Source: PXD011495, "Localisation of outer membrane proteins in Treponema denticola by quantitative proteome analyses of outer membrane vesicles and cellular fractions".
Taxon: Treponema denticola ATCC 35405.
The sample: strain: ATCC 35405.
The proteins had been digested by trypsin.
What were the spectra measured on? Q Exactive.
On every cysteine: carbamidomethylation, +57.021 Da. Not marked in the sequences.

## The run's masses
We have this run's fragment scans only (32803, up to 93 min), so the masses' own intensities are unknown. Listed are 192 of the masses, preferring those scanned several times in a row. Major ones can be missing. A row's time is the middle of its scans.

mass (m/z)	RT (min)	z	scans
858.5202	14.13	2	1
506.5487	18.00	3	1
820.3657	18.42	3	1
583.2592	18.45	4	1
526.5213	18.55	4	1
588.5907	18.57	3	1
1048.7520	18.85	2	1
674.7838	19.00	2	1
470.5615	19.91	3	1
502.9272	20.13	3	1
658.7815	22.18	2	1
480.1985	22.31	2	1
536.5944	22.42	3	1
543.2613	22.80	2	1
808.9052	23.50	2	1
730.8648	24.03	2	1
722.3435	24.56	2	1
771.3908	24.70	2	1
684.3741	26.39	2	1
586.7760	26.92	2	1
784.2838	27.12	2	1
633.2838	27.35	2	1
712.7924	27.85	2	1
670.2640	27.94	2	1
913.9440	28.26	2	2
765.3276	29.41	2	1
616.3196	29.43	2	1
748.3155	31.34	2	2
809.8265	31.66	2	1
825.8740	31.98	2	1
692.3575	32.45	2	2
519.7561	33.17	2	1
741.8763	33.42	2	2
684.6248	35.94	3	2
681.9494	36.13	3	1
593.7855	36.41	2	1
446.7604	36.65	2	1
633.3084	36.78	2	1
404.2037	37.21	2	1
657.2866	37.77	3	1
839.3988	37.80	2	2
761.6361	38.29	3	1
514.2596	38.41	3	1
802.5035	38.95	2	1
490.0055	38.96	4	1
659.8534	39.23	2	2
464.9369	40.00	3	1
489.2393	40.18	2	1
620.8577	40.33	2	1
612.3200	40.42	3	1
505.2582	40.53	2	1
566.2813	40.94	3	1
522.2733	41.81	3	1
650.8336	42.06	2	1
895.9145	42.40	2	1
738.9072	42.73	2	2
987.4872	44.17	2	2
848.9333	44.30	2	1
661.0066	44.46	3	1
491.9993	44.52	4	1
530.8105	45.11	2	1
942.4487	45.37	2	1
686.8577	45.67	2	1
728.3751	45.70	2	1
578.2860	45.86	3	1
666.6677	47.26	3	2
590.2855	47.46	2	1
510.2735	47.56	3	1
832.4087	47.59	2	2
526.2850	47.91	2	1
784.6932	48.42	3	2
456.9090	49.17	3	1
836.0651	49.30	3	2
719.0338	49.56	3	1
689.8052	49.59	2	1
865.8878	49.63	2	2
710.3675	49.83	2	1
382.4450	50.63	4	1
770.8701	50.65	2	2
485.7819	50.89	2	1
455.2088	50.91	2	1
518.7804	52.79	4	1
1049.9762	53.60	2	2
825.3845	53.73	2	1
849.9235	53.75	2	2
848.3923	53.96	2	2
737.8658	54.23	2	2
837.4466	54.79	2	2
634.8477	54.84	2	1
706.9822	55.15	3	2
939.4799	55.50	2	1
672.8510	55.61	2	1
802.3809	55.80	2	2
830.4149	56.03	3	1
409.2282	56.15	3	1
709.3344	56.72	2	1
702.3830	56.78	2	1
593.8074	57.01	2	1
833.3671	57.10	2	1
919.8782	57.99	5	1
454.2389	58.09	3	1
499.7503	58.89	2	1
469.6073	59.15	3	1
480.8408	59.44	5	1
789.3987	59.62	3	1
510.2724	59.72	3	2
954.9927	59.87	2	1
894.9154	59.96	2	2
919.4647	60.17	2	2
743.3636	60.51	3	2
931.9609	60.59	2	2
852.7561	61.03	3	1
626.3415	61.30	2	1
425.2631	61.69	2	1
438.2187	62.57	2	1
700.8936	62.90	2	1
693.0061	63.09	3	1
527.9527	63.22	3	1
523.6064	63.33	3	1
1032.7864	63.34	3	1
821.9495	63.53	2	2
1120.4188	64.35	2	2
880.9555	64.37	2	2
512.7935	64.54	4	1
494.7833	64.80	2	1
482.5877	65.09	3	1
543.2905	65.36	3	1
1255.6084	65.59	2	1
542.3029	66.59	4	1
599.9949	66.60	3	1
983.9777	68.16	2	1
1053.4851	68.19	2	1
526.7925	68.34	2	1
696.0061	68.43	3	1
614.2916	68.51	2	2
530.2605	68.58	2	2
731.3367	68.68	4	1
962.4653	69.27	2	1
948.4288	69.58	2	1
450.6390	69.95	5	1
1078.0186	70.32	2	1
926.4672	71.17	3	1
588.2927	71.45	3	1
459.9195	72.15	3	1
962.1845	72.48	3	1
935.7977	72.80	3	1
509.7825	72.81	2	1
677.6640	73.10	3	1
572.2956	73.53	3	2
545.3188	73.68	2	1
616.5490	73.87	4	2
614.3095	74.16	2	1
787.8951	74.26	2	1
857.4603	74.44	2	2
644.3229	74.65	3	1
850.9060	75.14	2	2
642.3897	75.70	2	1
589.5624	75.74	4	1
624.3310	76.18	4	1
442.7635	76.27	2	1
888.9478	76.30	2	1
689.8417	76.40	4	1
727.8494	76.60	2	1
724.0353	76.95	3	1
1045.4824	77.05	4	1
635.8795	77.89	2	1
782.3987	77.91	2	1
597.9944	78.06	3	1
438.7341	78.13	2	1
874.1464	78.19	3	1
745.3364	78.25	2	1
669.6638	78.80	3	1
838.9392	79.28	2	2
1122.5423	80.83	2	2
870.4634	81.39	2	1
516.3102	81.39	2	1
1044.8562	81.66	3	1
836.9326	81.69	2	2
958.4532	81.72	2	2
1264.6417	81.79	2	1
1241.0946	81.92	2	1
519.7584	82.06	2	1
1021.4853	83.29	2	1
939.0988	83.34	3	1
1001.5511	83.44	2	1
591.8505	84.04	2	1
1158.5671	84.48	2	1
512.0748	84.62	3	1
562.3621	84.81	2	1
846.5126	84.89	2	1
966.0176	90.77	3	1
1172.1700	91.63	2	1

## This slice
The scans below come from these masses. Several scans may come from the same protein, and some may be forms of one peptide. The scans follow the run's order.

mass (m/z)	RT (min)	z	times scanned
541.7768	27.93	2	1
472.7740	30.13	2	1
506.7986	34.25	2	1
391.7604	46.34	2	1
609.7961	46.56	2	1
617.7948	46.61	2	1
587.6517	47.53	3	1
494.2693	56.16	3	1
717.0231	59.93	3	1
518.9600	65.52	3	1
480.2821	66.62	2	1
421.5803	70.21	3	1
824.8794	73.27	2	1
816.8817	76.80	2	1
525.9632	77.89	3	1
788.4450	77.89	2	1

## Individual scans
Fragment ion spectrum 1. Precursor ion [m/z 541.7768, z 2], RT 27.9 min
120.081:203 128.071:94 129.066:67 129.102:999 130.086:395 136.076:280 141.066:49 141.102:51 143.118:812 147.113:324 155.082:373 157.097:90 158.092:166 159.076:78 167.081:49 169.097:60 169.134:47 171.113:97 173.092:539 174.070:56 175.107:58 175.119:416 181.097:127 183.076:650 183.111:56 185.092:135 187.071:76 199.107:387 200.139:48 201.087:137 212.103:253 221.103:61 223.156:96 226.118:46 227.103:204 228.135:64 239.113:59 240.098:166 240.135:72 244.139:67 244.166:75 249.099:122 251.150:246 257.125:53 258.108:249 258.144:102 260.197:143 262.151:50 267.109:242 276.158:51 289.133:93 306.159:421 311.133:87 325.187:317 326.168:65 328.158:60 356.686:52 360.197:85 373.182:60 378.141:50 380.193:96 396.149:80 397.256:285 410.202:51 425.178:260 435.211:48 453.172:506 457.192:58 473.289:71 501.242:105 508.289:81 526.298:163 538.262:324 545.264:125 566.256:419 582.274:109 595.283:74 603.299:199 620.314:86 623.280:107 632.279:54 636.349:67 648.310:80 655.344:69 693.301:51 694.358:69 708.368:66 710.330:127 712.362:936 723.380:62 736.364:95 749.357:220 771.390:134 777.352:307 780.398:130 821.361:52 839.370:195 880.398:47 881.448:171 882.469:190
Fragment assignments: 147.113 y1 +K, 260.197 y2 +L, 397.256 y3 +H, 526.298 y4 +E, 655.344 y5 +E, 712.362 y6 +G, 356.686 y6 2+, 882.469 y8 +GI, 201.087 b2 +EA, 258.108 b3 +G, 129.102 y1-H2O, 130.086 y1-NH3, 508.289 y4-H2O, 694.358 y6-H2O, 183.076 b2-H2O, 240.098 b3-H2O, 410.202 b5-H2O, 173.092 a2, 228.135 internal GIG, 378.141 internal EEH-H2O, 380.193 internal EHL, 396.149 internal EEH, 453.172 internal GEEH
Top hit: EAGIGEEHLK
Conf.: 99%
Next best: none found
Protein: Alcohol dehydrogenase, iron-containing (TDE_1915, Q73LF0)
Probably co-isolated: SREQFEMR [z=2] - 175.119 y1, 244.139 b2, 306.159 y2, 373.182 b3, 501.242 b4, 582.274 y4, 648.310 b5, 710.330 y5, 777.352 b6, 839.370 y6

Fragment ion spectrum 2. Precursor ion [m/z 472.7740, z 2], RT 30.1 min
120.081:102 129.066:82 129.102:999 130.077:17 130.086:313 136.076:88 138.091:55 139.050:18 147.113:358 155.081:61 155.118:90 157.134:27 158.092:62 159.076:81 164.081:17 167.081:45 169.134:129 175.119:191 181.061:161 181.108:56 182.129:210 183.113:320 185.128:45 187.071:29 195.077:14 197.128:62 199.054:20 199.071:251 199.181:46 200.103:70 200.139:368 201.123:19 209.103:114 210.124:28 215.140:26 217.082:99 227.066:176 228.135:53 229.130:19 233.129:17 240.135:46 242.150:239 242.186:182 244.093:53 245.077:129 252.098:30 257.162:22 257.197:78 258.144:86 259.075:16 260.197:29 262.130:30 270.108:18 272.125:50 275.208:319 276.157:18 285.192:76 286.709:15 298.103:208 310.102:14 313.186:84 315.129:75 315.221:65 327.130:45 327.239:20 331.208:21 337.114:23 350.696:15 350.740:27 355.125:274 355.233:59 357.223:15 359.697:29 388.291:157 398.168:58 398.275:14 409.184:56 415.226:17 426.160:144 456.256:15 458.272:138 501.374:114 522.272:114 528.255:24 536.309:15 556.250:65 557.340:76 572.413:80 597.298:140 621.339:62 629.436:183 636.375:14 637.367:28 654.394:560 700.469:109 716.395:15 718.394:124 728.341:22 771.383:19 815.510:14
Fragment assignments: 147.113 y1 +K, 275.208 y2 +K, 388.291 y3 +L, 501.374 y4 +L, 572.413 y5 +A, 286.709 y5 2+, 629.436 y6 +G, 315.221 y6 2+, 700.469 y7 +A, 350.740 y7 2+, 245.077 b2 +ED, 129.102 y1-H2O, 130.086 y1-NH3, 257.197 y2-H2O, 227.066 b2-H2O, 298.103 b3-H2O, 355.125 b4-H2O, 426.160 b5-H2O, 217.082 a2, 200.103 internal AGA, 242.150 internal GAL, 244.093 internal DAG, 313.186 internal AGAL, 315.129 internal DAGA, 355.233 internal GALL
Top hit: EDAGALLKK
Conf.: 99%
Next best: none found
Protein: Small ribosomal subunit protein uS3 (rpsC, Q73PM6)

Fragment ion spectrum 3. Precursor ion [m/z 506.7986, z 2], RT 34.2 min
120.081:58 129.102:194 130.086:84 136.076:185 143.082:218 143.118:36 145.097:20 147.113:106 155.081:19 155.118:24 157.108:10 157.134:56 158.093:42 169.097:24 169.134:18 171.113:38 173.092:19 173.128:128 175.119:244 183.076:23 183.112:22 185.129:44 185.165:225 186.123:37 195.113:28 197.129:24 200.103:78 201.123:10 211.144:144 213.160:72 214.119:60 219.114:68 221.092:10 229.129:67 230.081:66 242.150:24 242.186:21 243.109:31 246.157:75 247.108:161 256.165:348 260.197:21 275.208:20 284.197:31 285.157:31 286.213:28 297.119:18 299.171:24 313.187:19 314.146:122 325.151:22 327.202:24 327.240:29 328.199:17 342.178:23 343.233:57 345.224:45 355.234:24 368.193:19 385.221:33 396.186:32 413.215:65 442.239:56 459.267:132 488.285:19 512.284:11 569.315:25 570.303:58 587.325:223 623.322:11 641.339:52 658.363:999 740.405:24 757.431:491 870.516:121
Fragment assignments: 175.119 y1 +R, 246.157 y2 +A, 345.224 y3 +V, 459.267 y4 +N, 587.325 y5 +Q, 658.363 y6 +A, 757.431 y7 +V, 870.516 y8 +L, 143.082 b2 +AA, 256.165 b3 +L, 355.234 b4 +V, 157.108 y1-H2O, 158.093 y1-NH3, 229.129 y2-NH3, 328.199 y3-NH3, 442.239 y4-NH3, 570.303 y5-NH3, 641.339 y6-NH3, 740.405 y7-NH3, 327.240 a4, 143.118 internal VA-CO, 157.134 internal AL-CO, 171.113 internal VA, 185.129 internal AL, 185.165 internal LV-CO, 186.123 internal NV-CO, 200.103 internal AQ, 213.160 internal LV, 214.119 internal NV, 243.109 internal QN, 284.197 internal ALV, 285.157 internal NVA, 299.171 internal VAQ, 314.146 internal AQN, 342.178 internal QNV, 413.215 internal VAQN
Top hit: AALVAQNVAR
Conf.: 99%
Next best: none found
Protein: Small ribosomal subunit protein uS3 (rpsC, Q73PM6)

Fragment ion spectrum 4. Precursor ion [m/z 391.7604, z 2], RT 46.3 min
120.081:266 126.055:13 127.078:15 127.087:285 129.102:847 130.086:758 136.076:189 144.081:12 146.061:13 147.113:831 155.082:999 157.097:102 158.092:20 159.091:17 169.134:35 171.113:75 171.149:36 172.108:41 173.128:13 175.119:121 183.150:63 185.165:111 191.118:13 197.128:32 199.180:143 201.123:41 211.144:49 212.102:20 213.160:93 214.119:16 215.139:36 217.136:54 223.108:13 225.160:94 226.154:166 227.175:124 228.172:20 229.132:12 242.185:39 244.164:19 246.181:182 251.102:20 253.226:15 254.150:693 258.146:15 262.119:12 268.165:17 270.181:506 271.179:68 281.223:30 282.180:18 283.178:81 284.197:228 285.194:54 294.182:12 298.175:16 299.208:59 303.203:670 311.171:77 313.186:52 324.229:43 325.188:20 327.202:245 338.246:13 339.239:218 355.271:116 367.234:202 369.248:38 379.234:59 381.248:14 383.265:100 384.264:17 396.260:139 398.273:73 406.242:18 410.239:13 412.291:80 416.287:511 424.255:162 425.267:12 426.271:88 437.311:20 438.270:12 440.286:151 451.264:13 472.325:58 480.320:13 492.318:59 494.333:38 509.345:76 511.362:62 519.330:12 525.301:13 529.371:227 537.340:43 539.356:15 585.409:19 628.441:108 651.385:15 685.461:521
Fragment assignments: 147.113 y1 +K, 246.181 y2 +V, 303.203 y3 +G, 416.287 y4 +I, 529.371 y5 +I, 628.441 y6 +V, 685.461 y7 +G, 155.082 b2 +PG, 254.150 b3 +V, 367.234 b4 +I, 480.320 b5 +I, 537.340 b6 +G, 129.102 y1-H2O, 130.086 y1-NH3, 228.172 y2-H2O, 285.194 y3-H2O, 398.273 y4-H2O, 519.330 b6-H2O, 127.087 a2, 226.154 a3, 339.239 a4, 509.345 a6, 157.097 internal GV, 171.113 internal IG, 185.165 internal VI-CO, 199.180 internal II-CO, 213.160 internal VI, 227.175 internal II, 270.181 internal GVI, 284.197 internal IIG, 383.265 internal GVII
Top hit: PGVIIGVK
Conf.: 99%
Next best: none found
Protein: Small ribosomal subunit protein uS3 (rpsC, Q73PM6)

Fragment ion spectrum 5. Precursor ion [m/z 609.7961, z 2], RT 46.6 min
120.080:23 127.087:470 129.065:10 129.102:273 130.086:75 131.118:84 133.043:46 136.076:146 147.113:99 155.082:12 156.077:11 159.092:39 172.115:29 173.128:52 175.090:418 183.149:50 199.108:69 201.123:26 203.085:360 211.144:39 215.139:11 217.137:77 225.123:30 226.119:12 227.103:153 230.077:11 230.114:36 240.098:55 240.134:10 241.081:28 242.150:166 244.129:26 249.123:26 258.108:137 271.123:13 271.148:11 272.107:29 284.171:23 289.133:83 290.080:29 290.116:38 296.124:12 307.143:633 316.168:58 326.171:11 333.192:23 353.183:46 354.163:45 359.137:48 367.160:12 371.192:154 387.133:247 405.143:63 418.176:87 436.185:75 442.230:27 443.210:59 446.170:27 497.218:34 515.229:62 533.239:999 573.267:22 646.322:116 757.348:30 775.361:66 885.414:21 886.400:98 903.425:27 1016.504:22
Fragment assignments: 147.113 y1 +K, 307.143 y2 +C, 436.185 y3 +E, 533.239 y4 +P, 646.322 y5 +I, 775.361 y6 +E, 903.425 y7 +Q, 1016.504 y8 +I, 203.085 b2 +AM, 316.168 b3 +I, 573.267 b5 +QE, 129.102 y1-H2O, 130.086 y1-NH3, 289.133 y2-H2O, 290.116 y2-NH3, 418.176 y3-H2O, 515.229 y4-H2O, 757.348 y6-H2O, 885.414 y7-H2O, 886.400 y7-NH3, 443.210 y7-H2O 2+, 175.090 a2, 183.149 internal IP-CO, 199.108 internal PE-CO, 211.144 internal IP, 227.103 internal PE, 230.114 internal QE-CO, 240.098 internal QE-H2O, 242.150 internal IQ, 258.108 internal QE, 290.080 internal EC, 353.183 internal IQE-H2O, 371.192 internal IQE, 387.133 internal PEC, 133.043 Imm-C(cam)
Top hit: AMIQEIPECK
Conf.: 99%
Next best: none found
Protein: Small ribosomal subunit protein uS3 (rpsC, Q73PM6)

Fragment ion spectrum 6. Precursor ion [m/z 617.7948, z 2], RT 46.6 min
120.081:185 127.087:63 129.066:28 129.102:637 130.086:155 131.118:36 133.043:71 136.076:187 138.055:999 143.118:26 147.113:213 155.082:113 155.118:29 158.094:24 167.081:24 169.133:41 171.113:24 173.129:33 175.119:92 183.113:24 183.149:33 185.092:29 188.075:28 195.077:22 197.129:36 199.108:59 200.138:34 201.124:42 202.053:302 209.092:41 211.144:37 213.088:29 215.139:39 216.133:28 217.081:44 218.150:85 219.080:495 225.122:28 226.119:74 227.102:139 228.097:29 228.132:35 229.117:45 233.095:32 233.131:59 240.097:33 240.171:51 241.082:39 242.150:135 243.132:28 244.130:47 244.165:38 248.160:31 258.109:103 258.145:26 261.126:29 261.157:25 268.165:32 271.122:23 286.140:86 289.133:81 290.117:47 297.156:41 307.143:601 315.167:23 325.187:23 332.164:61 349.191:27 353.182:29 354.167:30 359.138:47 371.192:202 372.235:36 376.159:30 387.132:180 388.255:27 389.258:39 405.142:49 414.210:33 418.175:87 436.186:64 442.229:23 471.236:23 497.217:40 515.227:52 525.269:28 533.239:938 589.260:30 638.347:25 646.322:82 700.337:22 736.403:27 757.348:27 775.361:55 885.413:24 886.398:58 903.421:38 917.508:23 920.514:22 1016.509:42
Relative to scan 5, this peptide measures about 16.00 Da heavier. The peaks in common include scan 5's y1, y2, y3, y4, y5, y6, y7 and y8. Shifted by that mass: that scan's b2 to 219.080, b3 to 332.164, b5 to 589.260.
Fragment assignments: 147.113 y1 +K, 307.143 y2 +C, 436.186 y3 +E, 533.239 y4 +P, 646.322 y5 +I, 775.361 y6 +E, 903.421 y7 +Q, 1016.509 y8 +I, 219.080 b2 +AM(+15.99), 332.164 b3 +I, 589.260 b5 +QE, 129.102 y1-H2O, 130.086 y1-NH3, 289.133 y2-H2O, 290.117 y2-NH3, 418.175 y3-H2O, 515.227 y4-H2O, 757.348 y6-H2O, 885.413 y7-H2O, 886.398 y7-NH3, 155.082 b2-CH4SO, 268.165 b3-CH4SO, 525.269 b5-CH4SO, 638.347 b6-CH4SO, 353.182 internal IQE-H2O, 371.192 internal IQE, 387.132 internal PEC, 133.043 Imm-C(cam)
Top hit: AM(+15.99)IQEIPECK
Conf.: 99%
Next best: none found
Protein: Small ribosomal subunit protein uS3 (rpsC, Q73PM6)

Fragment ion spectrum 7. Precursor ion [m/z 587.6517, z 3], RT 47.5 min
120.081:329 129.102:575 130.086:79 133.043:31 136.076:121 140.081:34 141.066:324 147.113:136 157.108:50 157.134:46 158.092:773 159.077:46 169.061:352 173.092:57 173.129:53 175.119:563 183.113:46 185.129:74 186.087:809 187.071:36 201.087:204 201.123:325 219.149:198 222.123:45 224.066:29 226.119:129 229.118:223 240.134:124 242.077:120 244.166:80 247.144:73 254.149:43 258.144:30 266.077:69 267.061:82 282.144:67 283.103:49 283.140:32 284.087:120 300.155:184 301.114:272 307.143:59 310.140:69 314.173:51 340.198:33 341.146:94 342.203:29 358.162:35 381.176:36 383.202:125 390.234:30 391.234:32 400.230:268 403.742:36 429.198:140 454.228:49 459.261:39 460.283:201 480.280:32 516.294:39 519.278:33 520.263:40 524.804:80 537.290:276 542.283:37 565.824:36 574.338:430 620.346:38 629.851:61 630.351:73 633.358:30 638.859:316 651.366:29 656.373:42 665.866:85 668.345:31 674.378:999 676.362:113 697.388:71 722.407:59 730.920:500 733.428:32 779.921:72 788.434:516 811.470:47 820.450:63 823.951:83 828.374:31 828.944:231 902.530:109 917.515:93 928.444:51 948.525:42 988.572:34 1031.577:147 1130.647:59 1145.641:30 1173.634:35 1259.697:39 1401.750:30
Fragment assignments: 175.119 y1 +R, 400.230 y3 +PQ, 537.290 y4 +H, 403.742 y6 2+ +IR, 460.283 y7 2+ +I, 524.804 y8 2+ +E, 574.338 y9 2+ +V, 638.859 y10 2+ +E, 674.378 y11 2+ +A, 730.920 y12 2+ +I, 788.434 y13 2+ +D, 823.951 y14 2+ +A, 186.087 b2 +NA, 301.114 b3 +D, 157.108 y1-H2O, 383.202 y3-NH3, 519.278 y4-H2O, 520.263 y4-NH3, 676.362 y5-NH3, 902.530 y7-NH3, 1031.577 y8-NH3, 516.294 y8-NH3 2+, 1130.647 y9-NH3, 565.824 y9-NH3 2+, 1259.697 y10-NH3, 629.851 y10-H2O 2+, 630.351 y10-NH3 2+, 665.866 y11-NH3 2+, 722.407 y12-NH3 2+, 779.921 y13-NH3 2+, 169.061 b2-NH3, 283.103 b3-H2O, 284.087 b3-NH3, 158.092 a2, 157.134 internal IA-CO, 159.077 internal AD-CO, 173.092 internal AE-CO, 185.129 internal IA, 187.071 internal AD, 201.087 internal AE, 201.123 internal DI-CO, 226.119 internal PQ, 229.118 internal DI, 300.155 internal ADI, 314.173 internal IAE, 342.203 internal VEI, 358.162 internal EVE, 429.198 internal DIAE
Top hit: NADIAEVEIIRHPQR
Conf.: 99%
Next best: none found
Protein: Small ribosomal subunit protein uS3 (rpsC, Q73PM6)

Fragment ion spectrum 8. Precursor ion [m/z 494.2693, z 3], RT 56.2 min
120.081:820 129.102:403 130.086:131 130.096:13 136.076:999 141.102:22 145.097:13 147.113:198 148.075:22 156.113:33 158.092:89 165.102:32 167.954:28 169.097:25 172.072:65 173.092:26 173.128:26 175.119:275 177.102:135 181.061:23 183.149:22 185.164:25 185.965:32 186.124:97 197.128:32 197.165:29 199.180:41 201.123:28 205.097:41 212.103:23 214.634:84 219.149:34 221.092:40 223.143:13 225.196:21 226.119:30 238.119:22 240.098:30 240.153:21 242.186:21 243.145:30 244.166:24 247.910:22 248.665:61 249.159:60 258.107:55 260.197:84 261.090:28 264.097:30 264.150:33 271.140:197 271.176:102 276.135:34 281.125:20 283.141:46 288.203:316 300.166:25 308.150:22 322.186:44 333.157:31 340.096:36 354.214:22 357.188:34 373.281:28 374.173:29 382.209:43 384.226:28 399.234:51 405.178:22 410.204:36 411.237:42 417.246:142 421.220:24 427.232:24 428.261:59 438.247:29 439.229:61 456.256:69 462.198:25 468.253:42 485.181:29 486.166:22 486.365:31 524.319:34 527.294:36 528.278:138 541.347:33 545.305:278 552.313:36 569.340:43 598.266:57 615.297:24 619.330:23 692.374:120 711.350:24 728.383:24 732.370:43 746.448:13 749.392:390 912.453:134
Fragment assignments: 175.119 y1 +R, 288.203 y2 +L, 417.246 y3 +E, 545.305 y4 +Q, 692.374 y5 +F, 749.392 y6 +G, 912.453 y7 +Y, 186.124 b2 +GK, 300.166 b3 +N, 357.188 b4 +G, 456.256 b5 +V, 569.340 b6 +I, 158.092 y1-NH3, 271.176 y2-NH3, 399.234 y3-H2O, 527.294 y4-H2O, 528.278 y4-NH3, 264.150 y4-H2O 2+, 732.370 y6-NH3, 169.097 b2-NH3, 283.141 b3-NH3, 438.247 b5-H2O, 439.229 b5-NH3, 552.313 b6-NH3, 428.261 a5, 541.347 a6, 172.072 internal NG, 177.102 internal GF-CO, 205.097 internal GF, 221.092 internal YG, 240.098 internal QE-H2O, 243.145 internal KN, 258.107 internal QE, 271.140 internal NGV, 276.135 internal FQ, 333.157 internal GFQ, 384.226 internal NGVI, 405.178 internal FQE, 462.198 internal GFQE, 120.081 Imm-F, 136.076 Imm-Y
Top hit: GKNGVIYGFQELR
Conf.: 99%
Next best: none found
Protein: Alcohol dehydrogenase, iron-containing (TDE_1915, Q73LF0)

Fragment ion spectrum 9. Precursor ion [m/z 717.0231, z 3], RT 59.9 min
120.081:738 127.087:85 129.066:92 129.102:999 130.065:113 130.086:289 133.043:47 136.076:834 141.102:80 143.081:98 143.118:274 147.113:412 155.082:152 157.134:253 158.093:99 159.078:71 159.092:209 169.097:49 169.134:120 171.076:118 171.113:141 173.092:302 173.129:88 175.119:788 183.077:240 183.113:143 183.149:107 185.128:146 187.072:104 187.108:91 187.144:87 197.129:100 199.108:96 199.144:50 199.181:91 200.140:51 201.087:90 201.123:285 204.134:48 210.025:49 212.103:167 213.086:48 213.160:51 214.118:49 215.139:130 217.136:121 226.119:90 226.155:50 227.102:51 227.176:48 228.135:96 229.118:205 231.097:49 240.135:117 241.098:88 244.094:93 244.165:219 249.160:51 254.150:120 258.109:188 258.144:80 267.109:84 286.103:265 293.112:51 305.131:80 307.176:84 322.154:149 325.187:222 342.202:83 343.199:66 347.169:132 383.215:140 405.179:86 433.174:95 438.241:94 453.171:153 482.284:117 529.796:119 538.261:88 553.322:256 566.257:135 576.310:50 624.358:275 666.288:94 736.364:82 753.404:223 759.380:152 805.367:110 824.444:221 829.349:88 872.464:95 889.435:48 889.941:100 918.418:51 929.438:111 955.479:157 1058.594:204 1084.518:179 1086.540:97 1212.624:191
Fragment assignments: 175.119 y1 +R, 383.215 y3 +AH, 482.284 y4 +V, 553.322 y5 +A, 624.358 y6 +A, 753.404 y7 +E, 824.444 y8 +A, 955.479 y9 +M, 1084.518 y10 +E, 1212.624 y11 +K, 889.435 y16 2+, 201.087 b2 +EA, 258.109 b3 +G, 158.093 y1-NH3, 183.077 b2-H2O, 173.092 a2, 228.135 internal GIG, 453.171 internal GEEH, 889.941 y16 2+ isotope
Top hit: EAGIGEEHLKEMAEAAVAHR isolated at M+1
Conf.: 99%
Next best: none found
Protein: Alcohol dehydrogenase, iron-containing (TDE_1915, Q73LF0)

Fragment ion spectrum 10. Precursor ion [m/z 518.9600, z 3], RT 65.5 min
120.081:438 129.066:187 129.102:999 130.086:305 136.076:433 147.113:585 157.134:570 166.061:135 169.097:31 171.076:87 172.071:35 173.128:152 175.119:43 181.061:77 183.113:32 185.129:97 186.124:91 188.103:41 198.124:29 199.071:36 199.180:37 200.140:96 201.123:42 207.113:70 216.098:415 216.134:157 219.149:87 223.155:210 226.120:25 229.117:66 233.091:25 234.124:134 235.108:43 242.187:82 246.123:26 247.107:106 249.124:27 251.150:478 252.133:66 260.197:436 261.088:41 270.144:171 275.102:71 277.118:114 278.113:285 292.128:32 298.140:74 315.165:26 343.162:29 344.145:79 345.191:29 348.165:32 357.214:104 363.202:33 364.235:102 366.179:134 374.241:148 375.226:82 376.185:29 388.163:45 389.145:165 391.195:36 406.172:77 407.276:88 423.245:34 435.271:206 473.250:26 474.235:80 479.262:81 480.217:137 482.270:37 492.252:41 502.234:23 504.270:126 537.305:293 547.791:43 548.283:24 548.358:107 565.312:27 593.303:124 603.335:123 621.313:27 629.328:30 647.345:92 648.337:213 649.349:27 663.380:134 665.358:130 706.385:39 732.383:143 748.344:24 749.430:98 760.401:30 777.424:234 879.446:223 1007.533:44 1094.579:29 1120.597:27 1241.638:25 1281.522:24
Fragment assignments: 147.113 y1 +K, 260.197 y2 +I, 374.241 y3 +N, 537.305 y4 +Y, 665.358 y5 +Q, 1007.533 y8 +DNL, 504.270 y8 2+, 1120.597 y9 +L, 629.328 y10 2+ +H, 185.129 b2 +AI, 435.271 b4 +IH, 548.358 b5 +L, 663.380 b6 +D, 777.424 b7 +N, 648.337 b11 2+, 129.102 y1-H2O, 130.086 y1-NH3, 242.187 y2-H2O, 357.214 y3-NH3, 760.401 b7-NH3, 157.134 a2, 407.276 a4, 749.430 a7, 343.162 internal LDN, 364.235 internal IIH, 366.179 internal HLD, 391.195 internal YNI, 406.172 internal QYN, 479.262 internal IHLD, 480.217 internal HLDN, 136.076 Imm-Y
Top hit: AIIHLDNLQYNIK
Conf.: 99%
Next best: none found
Protein: Alanine racemase (alr, Q73NQ7)

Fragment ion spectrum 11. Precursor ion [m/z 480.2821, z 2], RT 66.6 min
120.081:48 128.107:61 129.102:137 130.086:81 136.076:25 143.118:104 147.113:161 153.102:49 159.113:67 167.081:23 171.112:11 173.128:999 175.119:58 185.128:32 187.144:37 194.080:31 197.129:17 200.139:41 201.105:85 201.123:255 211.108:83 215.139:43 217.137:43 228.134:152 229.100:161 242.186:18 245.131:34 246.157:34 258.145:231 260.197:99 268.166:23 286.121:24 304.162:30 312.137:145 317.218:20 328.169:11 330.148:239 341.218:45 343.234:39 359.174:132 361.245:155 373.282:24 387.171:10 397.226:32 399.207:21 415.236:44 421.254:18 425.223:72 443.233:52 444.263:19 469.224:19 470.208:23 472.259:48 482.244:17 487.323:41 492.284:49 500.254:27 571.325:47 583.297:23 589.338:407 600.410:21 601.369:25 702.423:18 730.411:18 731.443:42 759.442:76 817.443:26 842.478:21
Fragment assignments: 147.113 y1 +K, 260.197 y2 +L, 361.245 y3 +T, 492.284 y4 +M, 589.338 y5 +P, 702.423 y6 +I, 759.442 y7 +G, 201.123 b2 +SL, 258.145 b3 +G, 129.102 y1-H2O, 130.086 y1-NH3, 242.186 y2-H2O, 343.234 y3-H2O, 571.325 y5-H2O, 173.128 a2, 143.118 internal LG-CO, 171.112 internal LG, 187.144 internal TL-CO, 197.129 internal TL-H2O, 201.105 internal PM-CO, 215.139 internal TL, 229.100 internal PM, 268.166 internal GIP, 312.137 internal PMT-H2O, 330.148 internal PMT, 399.207 internal GIPM, 443.233 internal IPMT
Top hit: SLGIPMTLK
Conf.: 99%
Next best: none found
Protein: Alcohol dehydrogenase, iron-containing (TDE_1915, Q73LF0)
Probably co-isolated: VQMINLLK [z=2] - 228.134 b2, 359.174 b3, 373.282 y3, 472.259 b4, 487.323 y4, 600.410 y5, 731.443 y6

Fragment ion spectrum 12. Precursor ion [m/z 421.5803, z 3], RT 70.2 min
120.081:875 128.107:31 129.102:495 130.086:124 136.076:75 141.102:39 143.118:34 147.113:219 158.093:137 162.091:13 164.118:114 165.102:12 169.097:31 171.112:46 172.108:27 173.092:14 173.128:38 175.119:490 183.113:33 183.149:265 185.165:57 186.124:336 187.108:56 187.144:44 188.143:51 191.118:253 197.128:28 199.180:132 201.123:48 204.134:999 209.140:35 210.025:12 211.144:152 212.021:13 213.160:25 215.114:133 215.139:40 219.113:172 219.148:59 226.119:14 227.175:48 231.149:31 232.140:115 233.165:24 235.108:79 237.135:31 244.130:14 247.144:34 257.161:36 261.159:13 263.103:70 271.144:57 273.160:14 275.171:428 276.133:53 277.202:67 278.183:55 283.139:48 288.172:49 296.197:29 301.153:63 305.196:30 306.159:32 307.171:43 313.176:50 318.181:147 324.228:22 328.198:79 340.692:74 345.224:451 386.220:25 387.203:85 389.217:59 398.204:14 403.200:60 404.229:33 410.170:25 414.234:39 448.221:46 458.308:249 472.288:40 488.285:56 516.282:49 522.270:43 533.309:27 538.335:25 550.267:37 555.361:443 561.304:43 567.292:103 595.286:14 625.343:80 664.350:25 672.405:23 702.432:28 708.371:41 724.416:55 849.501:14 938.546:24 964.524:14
Fragment assignments: 175.119 y1 +R, 232.140 y2 +G, 345.224 y3 +I, 458.308 y4 +I, 555.361 y5 +P, 278.183 y5 2+, 702.432 y6 +F, 849.501 y7 +F, 964.524 y8 +D, 171.112 b2 +IG, 414.234 b4 +KD, 561.304 b5 +F, 708.371 b6 +F, 158.093 y1-NH3, 215.114 y2-NH3, 328.198 y3-NH3, 538.335 y5-NH3, 141.102 b3-H2O 2+, 143.118 a2, 533.309 a5, 301.153 internal GKD, 324.228 internal PII, 410.170 internal DFF, 448.221 internal GKDF, 120.081 Imm-F
Top hit: IGKDFFPIIGR
Conf.: 99%
Next best: none found
Protein: Alanine racemase (alr, Q73NQ7)

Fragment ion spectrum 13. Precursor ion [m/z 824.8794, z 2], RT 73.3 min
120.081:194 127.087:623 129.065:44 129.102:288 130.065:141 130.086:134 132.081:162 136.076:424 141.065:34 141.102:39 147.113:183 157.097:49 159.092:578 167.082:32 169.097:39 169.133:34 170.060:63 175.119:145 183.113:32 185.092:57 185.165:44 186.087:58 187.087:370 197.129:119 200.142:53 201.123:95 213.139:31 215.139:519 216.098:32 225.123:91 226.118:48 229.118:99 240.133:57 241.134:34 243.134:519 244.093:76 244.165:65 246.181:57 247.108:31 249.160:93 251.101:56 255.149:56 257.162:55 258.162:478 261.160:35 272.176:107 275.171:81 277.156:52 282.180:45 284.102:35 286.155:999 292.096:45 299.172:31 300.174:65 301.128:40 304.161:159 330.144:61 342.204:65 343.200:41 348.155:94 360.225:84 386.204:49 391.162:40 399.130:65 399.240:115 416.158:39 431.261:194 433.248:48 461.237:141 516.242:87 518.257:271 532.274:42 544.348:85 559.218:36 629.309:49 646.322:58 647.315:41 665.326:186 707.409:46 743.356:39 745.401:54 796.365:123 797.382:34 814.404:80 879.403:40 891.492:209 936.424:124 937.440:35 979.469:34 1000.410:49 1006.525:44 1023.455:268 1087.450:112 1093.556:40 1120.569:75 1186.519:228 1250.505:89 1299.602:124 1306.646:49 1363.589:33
Fragment assignments: 147.113 y1 +K, 275.171 y2 +Q, 461.237 y4 +GE, 518.257 y5 +G, 665.326 y6 +F, 796.365 y7 +M, 1087.450 y10 +SGM(+15.99), 1250.505 y11 +Y, 1363.589 y12 +L, 286.155 b2 +VW, 399.240 b3 +L, 129.102 y1-H2O, 130.086 y1-NH3, 257.162 y2-H2O, 386.204 y3-H2O, 647.315 y6-H2O, 879.403 y8-CH4SO, 936.424 y9-CH4SO, 1023.455 y10-CH4SO, 1186.519 y11-CH4SO, 1299.602 y12-CH4SO, 258.162 a2, 244.093 internal GGE, 292.096 internal SGM(+15.99), 391.162 internal FGGE, 120.081 Imm-F, 136.076 Imm-Y, 159.092 Imm-W
Top hit: VWLYSGM(+15.99)MFGGEQK
Conf.: 98%
Next best: none found
Protein: Small ribosomal subunit protein uS3 (rpsC, Q73PM6)

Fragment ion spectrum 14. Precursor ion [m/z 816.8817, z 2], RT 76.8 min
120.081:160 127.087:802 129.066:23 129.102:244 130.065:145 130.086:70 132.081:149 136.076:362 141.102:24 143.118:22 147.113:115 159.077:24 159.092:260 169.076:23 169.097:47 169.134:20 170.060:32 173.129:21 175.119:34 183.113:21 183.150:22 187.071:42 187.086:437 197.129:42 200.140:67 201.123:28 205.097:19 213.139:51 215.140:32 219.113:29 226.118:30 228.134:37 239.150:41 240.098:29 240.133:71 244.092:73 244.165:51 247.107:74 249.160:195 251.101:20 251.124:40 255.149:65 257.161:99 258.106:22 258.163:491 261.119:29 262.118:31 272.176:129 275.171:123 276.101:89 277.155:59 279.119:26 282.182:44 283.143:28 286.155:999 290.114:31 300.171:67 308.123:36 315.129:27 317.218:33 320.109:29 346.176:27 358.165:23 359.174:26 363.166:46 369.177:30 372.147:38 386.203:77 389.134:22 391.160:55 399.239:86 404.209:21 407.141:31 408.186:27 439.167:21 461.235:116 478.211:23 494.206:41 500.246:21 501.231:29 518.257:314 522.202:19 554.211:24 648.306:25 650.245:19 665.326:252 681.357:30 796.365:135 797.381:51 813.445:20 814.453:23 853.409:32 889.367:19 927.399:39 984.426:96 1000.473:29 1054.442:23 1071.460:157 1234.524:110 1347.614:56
Compared with scan 13, the neutral mass is about 16.00 Da lighter. Shared peaks include that scan's b2, b3, y1, y2, y4, y5, y6 and y7. Moved by the same mass: that scan's y10 to 1071.460, y11 to 1234.524, y12 to 1347.614.
Fragment assignments: 147.113 y1 +K, 275.171 y2 +Q, 461.235 y4 +GE, 518.257 y5 +G, 665.326 y6 +F, 796.365 y7 +M, 927.399 y8 +M, 984.426 y9 +G, 1071.460 y10 +S, 1234.524 y11 +Y, 1347.614 y12 +L, 286.155 b2 +VW, 399.239 b3 +L, 129.102 y1-H2O, 130.086 y1-NH3, 257.161 y2-H2O, 386.203 y3-H2O, 500.246 y5-H2O, 501.231 y5-NH3, 1054.442 y10-NH3, 258.163 a2, 159.077 internal GE-CO, 187.071 internal GE, 205.097 internal FG, 244.092 internal GGE, 249.160 internal LY-CO, 251.101 internal YS, 262.118 internal FGG, 272.176 internal WL-CO, 276.101 internal SGM, 277.155 internal LY, 290.114 internal YSG-H2O, 300.171 internal WL, 308.123 internal YSG, 315.129 internal GEQ, 320.109 internal GMM, 391.160 internal FGGE, 407.141 internal SGMM, 439.167 internal YSGM, 120.081 Imm-F, 136.076 Imm-Y, 159.092 Imm-W
Top hit: VWLYSGMMFGGEQK
Conf.: 99%
Next best: none found
Protein: Small ribosomal subunit protein uS3 (rpsC, Q73PM6)

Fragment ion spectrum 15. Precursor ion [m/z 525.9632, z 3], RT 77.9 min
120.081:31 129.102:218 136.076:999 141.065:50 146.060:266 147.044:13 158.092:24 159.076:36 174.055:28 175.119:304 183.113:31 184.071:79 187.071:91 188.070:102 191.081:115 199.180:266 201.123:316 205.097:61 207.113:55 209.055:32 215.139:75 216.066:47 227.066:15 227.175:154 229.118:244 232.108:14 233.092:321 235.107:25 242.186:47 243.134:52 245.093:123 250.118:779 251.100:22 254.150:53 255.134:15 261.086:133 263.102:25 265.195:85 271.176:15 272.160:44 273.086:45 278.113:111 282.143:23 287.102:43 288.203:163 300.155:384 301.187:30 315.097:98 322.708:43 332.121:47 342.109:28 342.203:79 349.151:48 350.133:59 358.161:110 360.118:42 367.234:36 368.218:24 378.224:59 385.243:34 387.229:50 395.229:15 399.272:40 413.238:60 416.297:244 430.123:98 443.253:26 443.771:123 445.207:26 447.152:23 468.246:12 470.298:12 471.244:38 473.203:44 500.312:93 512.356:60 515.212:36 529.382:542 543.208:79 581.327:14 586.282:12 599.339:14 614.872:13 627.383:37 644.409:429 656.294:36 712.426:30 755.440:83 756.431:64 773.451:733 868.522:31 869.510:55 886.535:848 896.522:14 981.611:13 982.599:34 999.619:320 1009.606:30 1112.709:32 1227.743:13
Fragment assignments: 175.119 y1 +R, 288.203 y2 +I, 416.297 y3 +K, 529.382 y4 +L, 265.195 y4 2+, 644.409 y5 +D, 322.708 y5 2+, 773.451 y6 +E, 387.229 y6 2+, 886.535 y7 +L, 443.771 y7 2+, 999.619 y8 +L, 500.312 y8 2+, 1112.709 y9 +L, 278.113 b2 +NY, 349.151 b3 +A, 158.092 y1-NH3, 271.176 y2-NH3, 399.272 y3-NH3, 512.356 y4-NH3, 627.383 y5-NH3, 755.440 y6-H2O, 756.431 y6-NH3, 378.224 y6-H2O 2+, 868.522 y7-H2O, 869.510 y7-NH3, 981.611 y8-H2O, 982.599 y8-NH3, 261.086 b2-NH3, 332.121 b3-NH3, 447.152 b4-NH3, 250.118 a2, 159.076 internal AD-CO, 187.071 internal AD, 199.180 internal LL-CO, 201.123 internal DL-CO, 207.113 internal YA-CO, 215.139 internal LE-CO, 227.175 internal LL, 229.118 internal DL, 235.107 internal YA, 242.186 internal LK, 243.134 internal LE, 300.155 internal ADL, 342.203 internal DLL, 350.133 internal YAD, 358.161 internal LED, 413.238 internal ADLL, 470.298 internal DLKI, 471.244 internal LLED, 136.076 Imm-Y
Top hit: NYADLLLEDLKIR
Conf.: 99%
Next best: none found
Protein: Small ribosomal subunit protein uS3 (rpsC, Q73PM6)

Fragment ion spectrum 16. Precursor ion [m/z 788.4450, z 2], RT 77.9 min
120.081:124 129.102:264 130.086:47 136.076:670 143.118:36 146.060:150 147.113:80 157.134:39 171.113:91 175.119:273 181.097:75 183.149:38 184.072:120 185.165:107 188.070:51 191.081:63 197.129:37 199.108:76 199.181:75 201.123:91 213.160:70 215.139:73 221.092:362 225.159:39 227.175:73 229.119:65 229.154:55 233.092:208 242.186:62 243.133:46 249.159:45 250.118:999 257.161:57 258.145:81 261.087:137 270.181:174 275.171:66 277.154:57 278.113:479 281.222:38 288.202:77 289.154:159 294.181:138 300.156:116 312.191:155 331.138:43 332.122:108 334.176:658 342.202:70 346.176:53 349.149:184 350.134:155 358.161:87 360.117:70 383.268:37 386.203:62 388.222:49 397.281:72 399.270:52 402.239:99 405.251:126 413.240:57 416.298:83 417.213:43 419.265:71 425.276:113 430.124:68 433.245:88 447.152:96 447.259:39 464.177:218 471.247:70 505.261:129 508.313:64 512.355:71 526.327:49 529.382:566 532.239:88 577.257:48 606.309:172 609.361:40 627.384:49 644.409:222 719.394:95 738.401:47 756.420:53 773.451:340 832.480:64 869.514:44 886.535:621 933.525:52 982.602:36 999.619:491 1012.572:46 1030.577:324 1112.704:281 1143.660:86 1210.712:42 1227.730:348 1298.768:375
Same neutral mass as scan 15, in a different charge state and at about the same time. Shared peaks include scan 15's y2, y3, y4, y5, y6, y7, y8 and y9.
Fragment assignments: 175.119 y1 +R, 288.202 y2 +I, 416.298 y3 +K, 529.382 y4 +L, 644.409 y5 +D, 773.451 y6 +E, 886.535 y7 +L, 999.619 y8 +L, 1112.704 y9 +L, 1227.730 y10 +D, 1298.768 y11 +A, 278.113 b2 +NY, 349.149 b3 +A, 464.177 b4 +D, 577.257 b5 +L, 399.270 y3-NH3, 512.355 y4-NH3, 627.384 y5-NH3, 756.420 y6-NH3, 869.514 y7-NH3, 982.602 y8-NH3, 1210.712 y10-NH3, 261.087 b2-NH3, 331.138 b3-H2O, 332.122 b3-NH3, 447.152 b4-NH3, 250.118 a2, 199.181 internal LL-CO, 201.123 internal DL-CO, 215.139 internal LE-CO, 227.175 internal LL, 229.119 internal DL, 242.186 internal LK, 243.133 internal LE, 300.156 internal ADL, 342.202 internal DLL, 350.134 internal YAD, 358.161 internal LED, 413.240 internal ADLL, 471.247 internal LLED, 136.076 Imm-Y
Top hit: NYADLLLEDLKIR
Conf.: 90%
Next best: none found
Protein: Small ribosomal subunit protein uS3 (rpsC, Q73PM6)

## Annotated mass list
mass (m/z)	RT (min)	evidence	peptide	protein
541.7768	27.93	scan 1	EAGIGEEHLK	Alcohol dehydrogenase, iron-containing (Q73LF0)
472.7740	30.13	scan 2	EDAGALLKK	rpsC
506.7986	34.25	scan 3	AALVAQNVAR	rpsC
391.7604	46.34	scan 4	PGVIIGVK	rpsC
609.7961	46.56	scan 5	AMIQEIPECK	rpsC
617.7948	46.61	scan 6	AM(+15.99)IQEIPECK	rpsC
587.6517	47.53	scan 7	NADIAEVEIIRHPQR	rpsC
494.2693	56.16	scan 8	GKNGVIYGFQELR	Alcohol dehydrogenase, iron-containing (Q73LF0)
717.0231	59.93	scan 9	EAGIGEEHLKEMAEAAVAHR isolated at M+1	Alcohol dehydrogenase, iron-containing (Q73LF0)
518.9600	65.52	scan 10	AIIHLDNLQYNIK	alr
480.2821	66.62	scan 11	SLGIPMTLK	Alcohol dehydrogenase, iron-containing (Q73LF0)
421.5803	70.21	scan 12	IGKDFFPIIGR	alr
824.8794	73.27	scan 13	VWLYSGM(+15.99)MFGGEQK	rpsC
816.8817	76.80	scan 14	VWLYSGMMFGGEQK	rpsC
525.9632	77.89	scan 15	NYADLLLEDLKIR	rpsC
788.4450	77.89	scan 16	NYADLLLEDLKIR	rpsC

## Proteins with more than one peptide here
- Scans 1, 8, 9 and 11: 4 peptides of Alcohol dehydrogenase, iron-containing (TDE_1915, Q73LF0). These scans cover residues 338-379 of its 391 residues.
- Scans 2, 3, 4, 5, 6, 7, 13, 14, 15 and 16: 7 peptides of Small ribosomal subunit protein uS3 (rpsC, Q73PM6). These scans cover residues 28-65, 75-82, 115-124 and 202-224 of its 239 residues.
- Scans 10 and 12: 2 peptides of Alanine racemase (alr, Q73NQ7). These scans cover residues 6-18 and 299-309 of its 379 residues.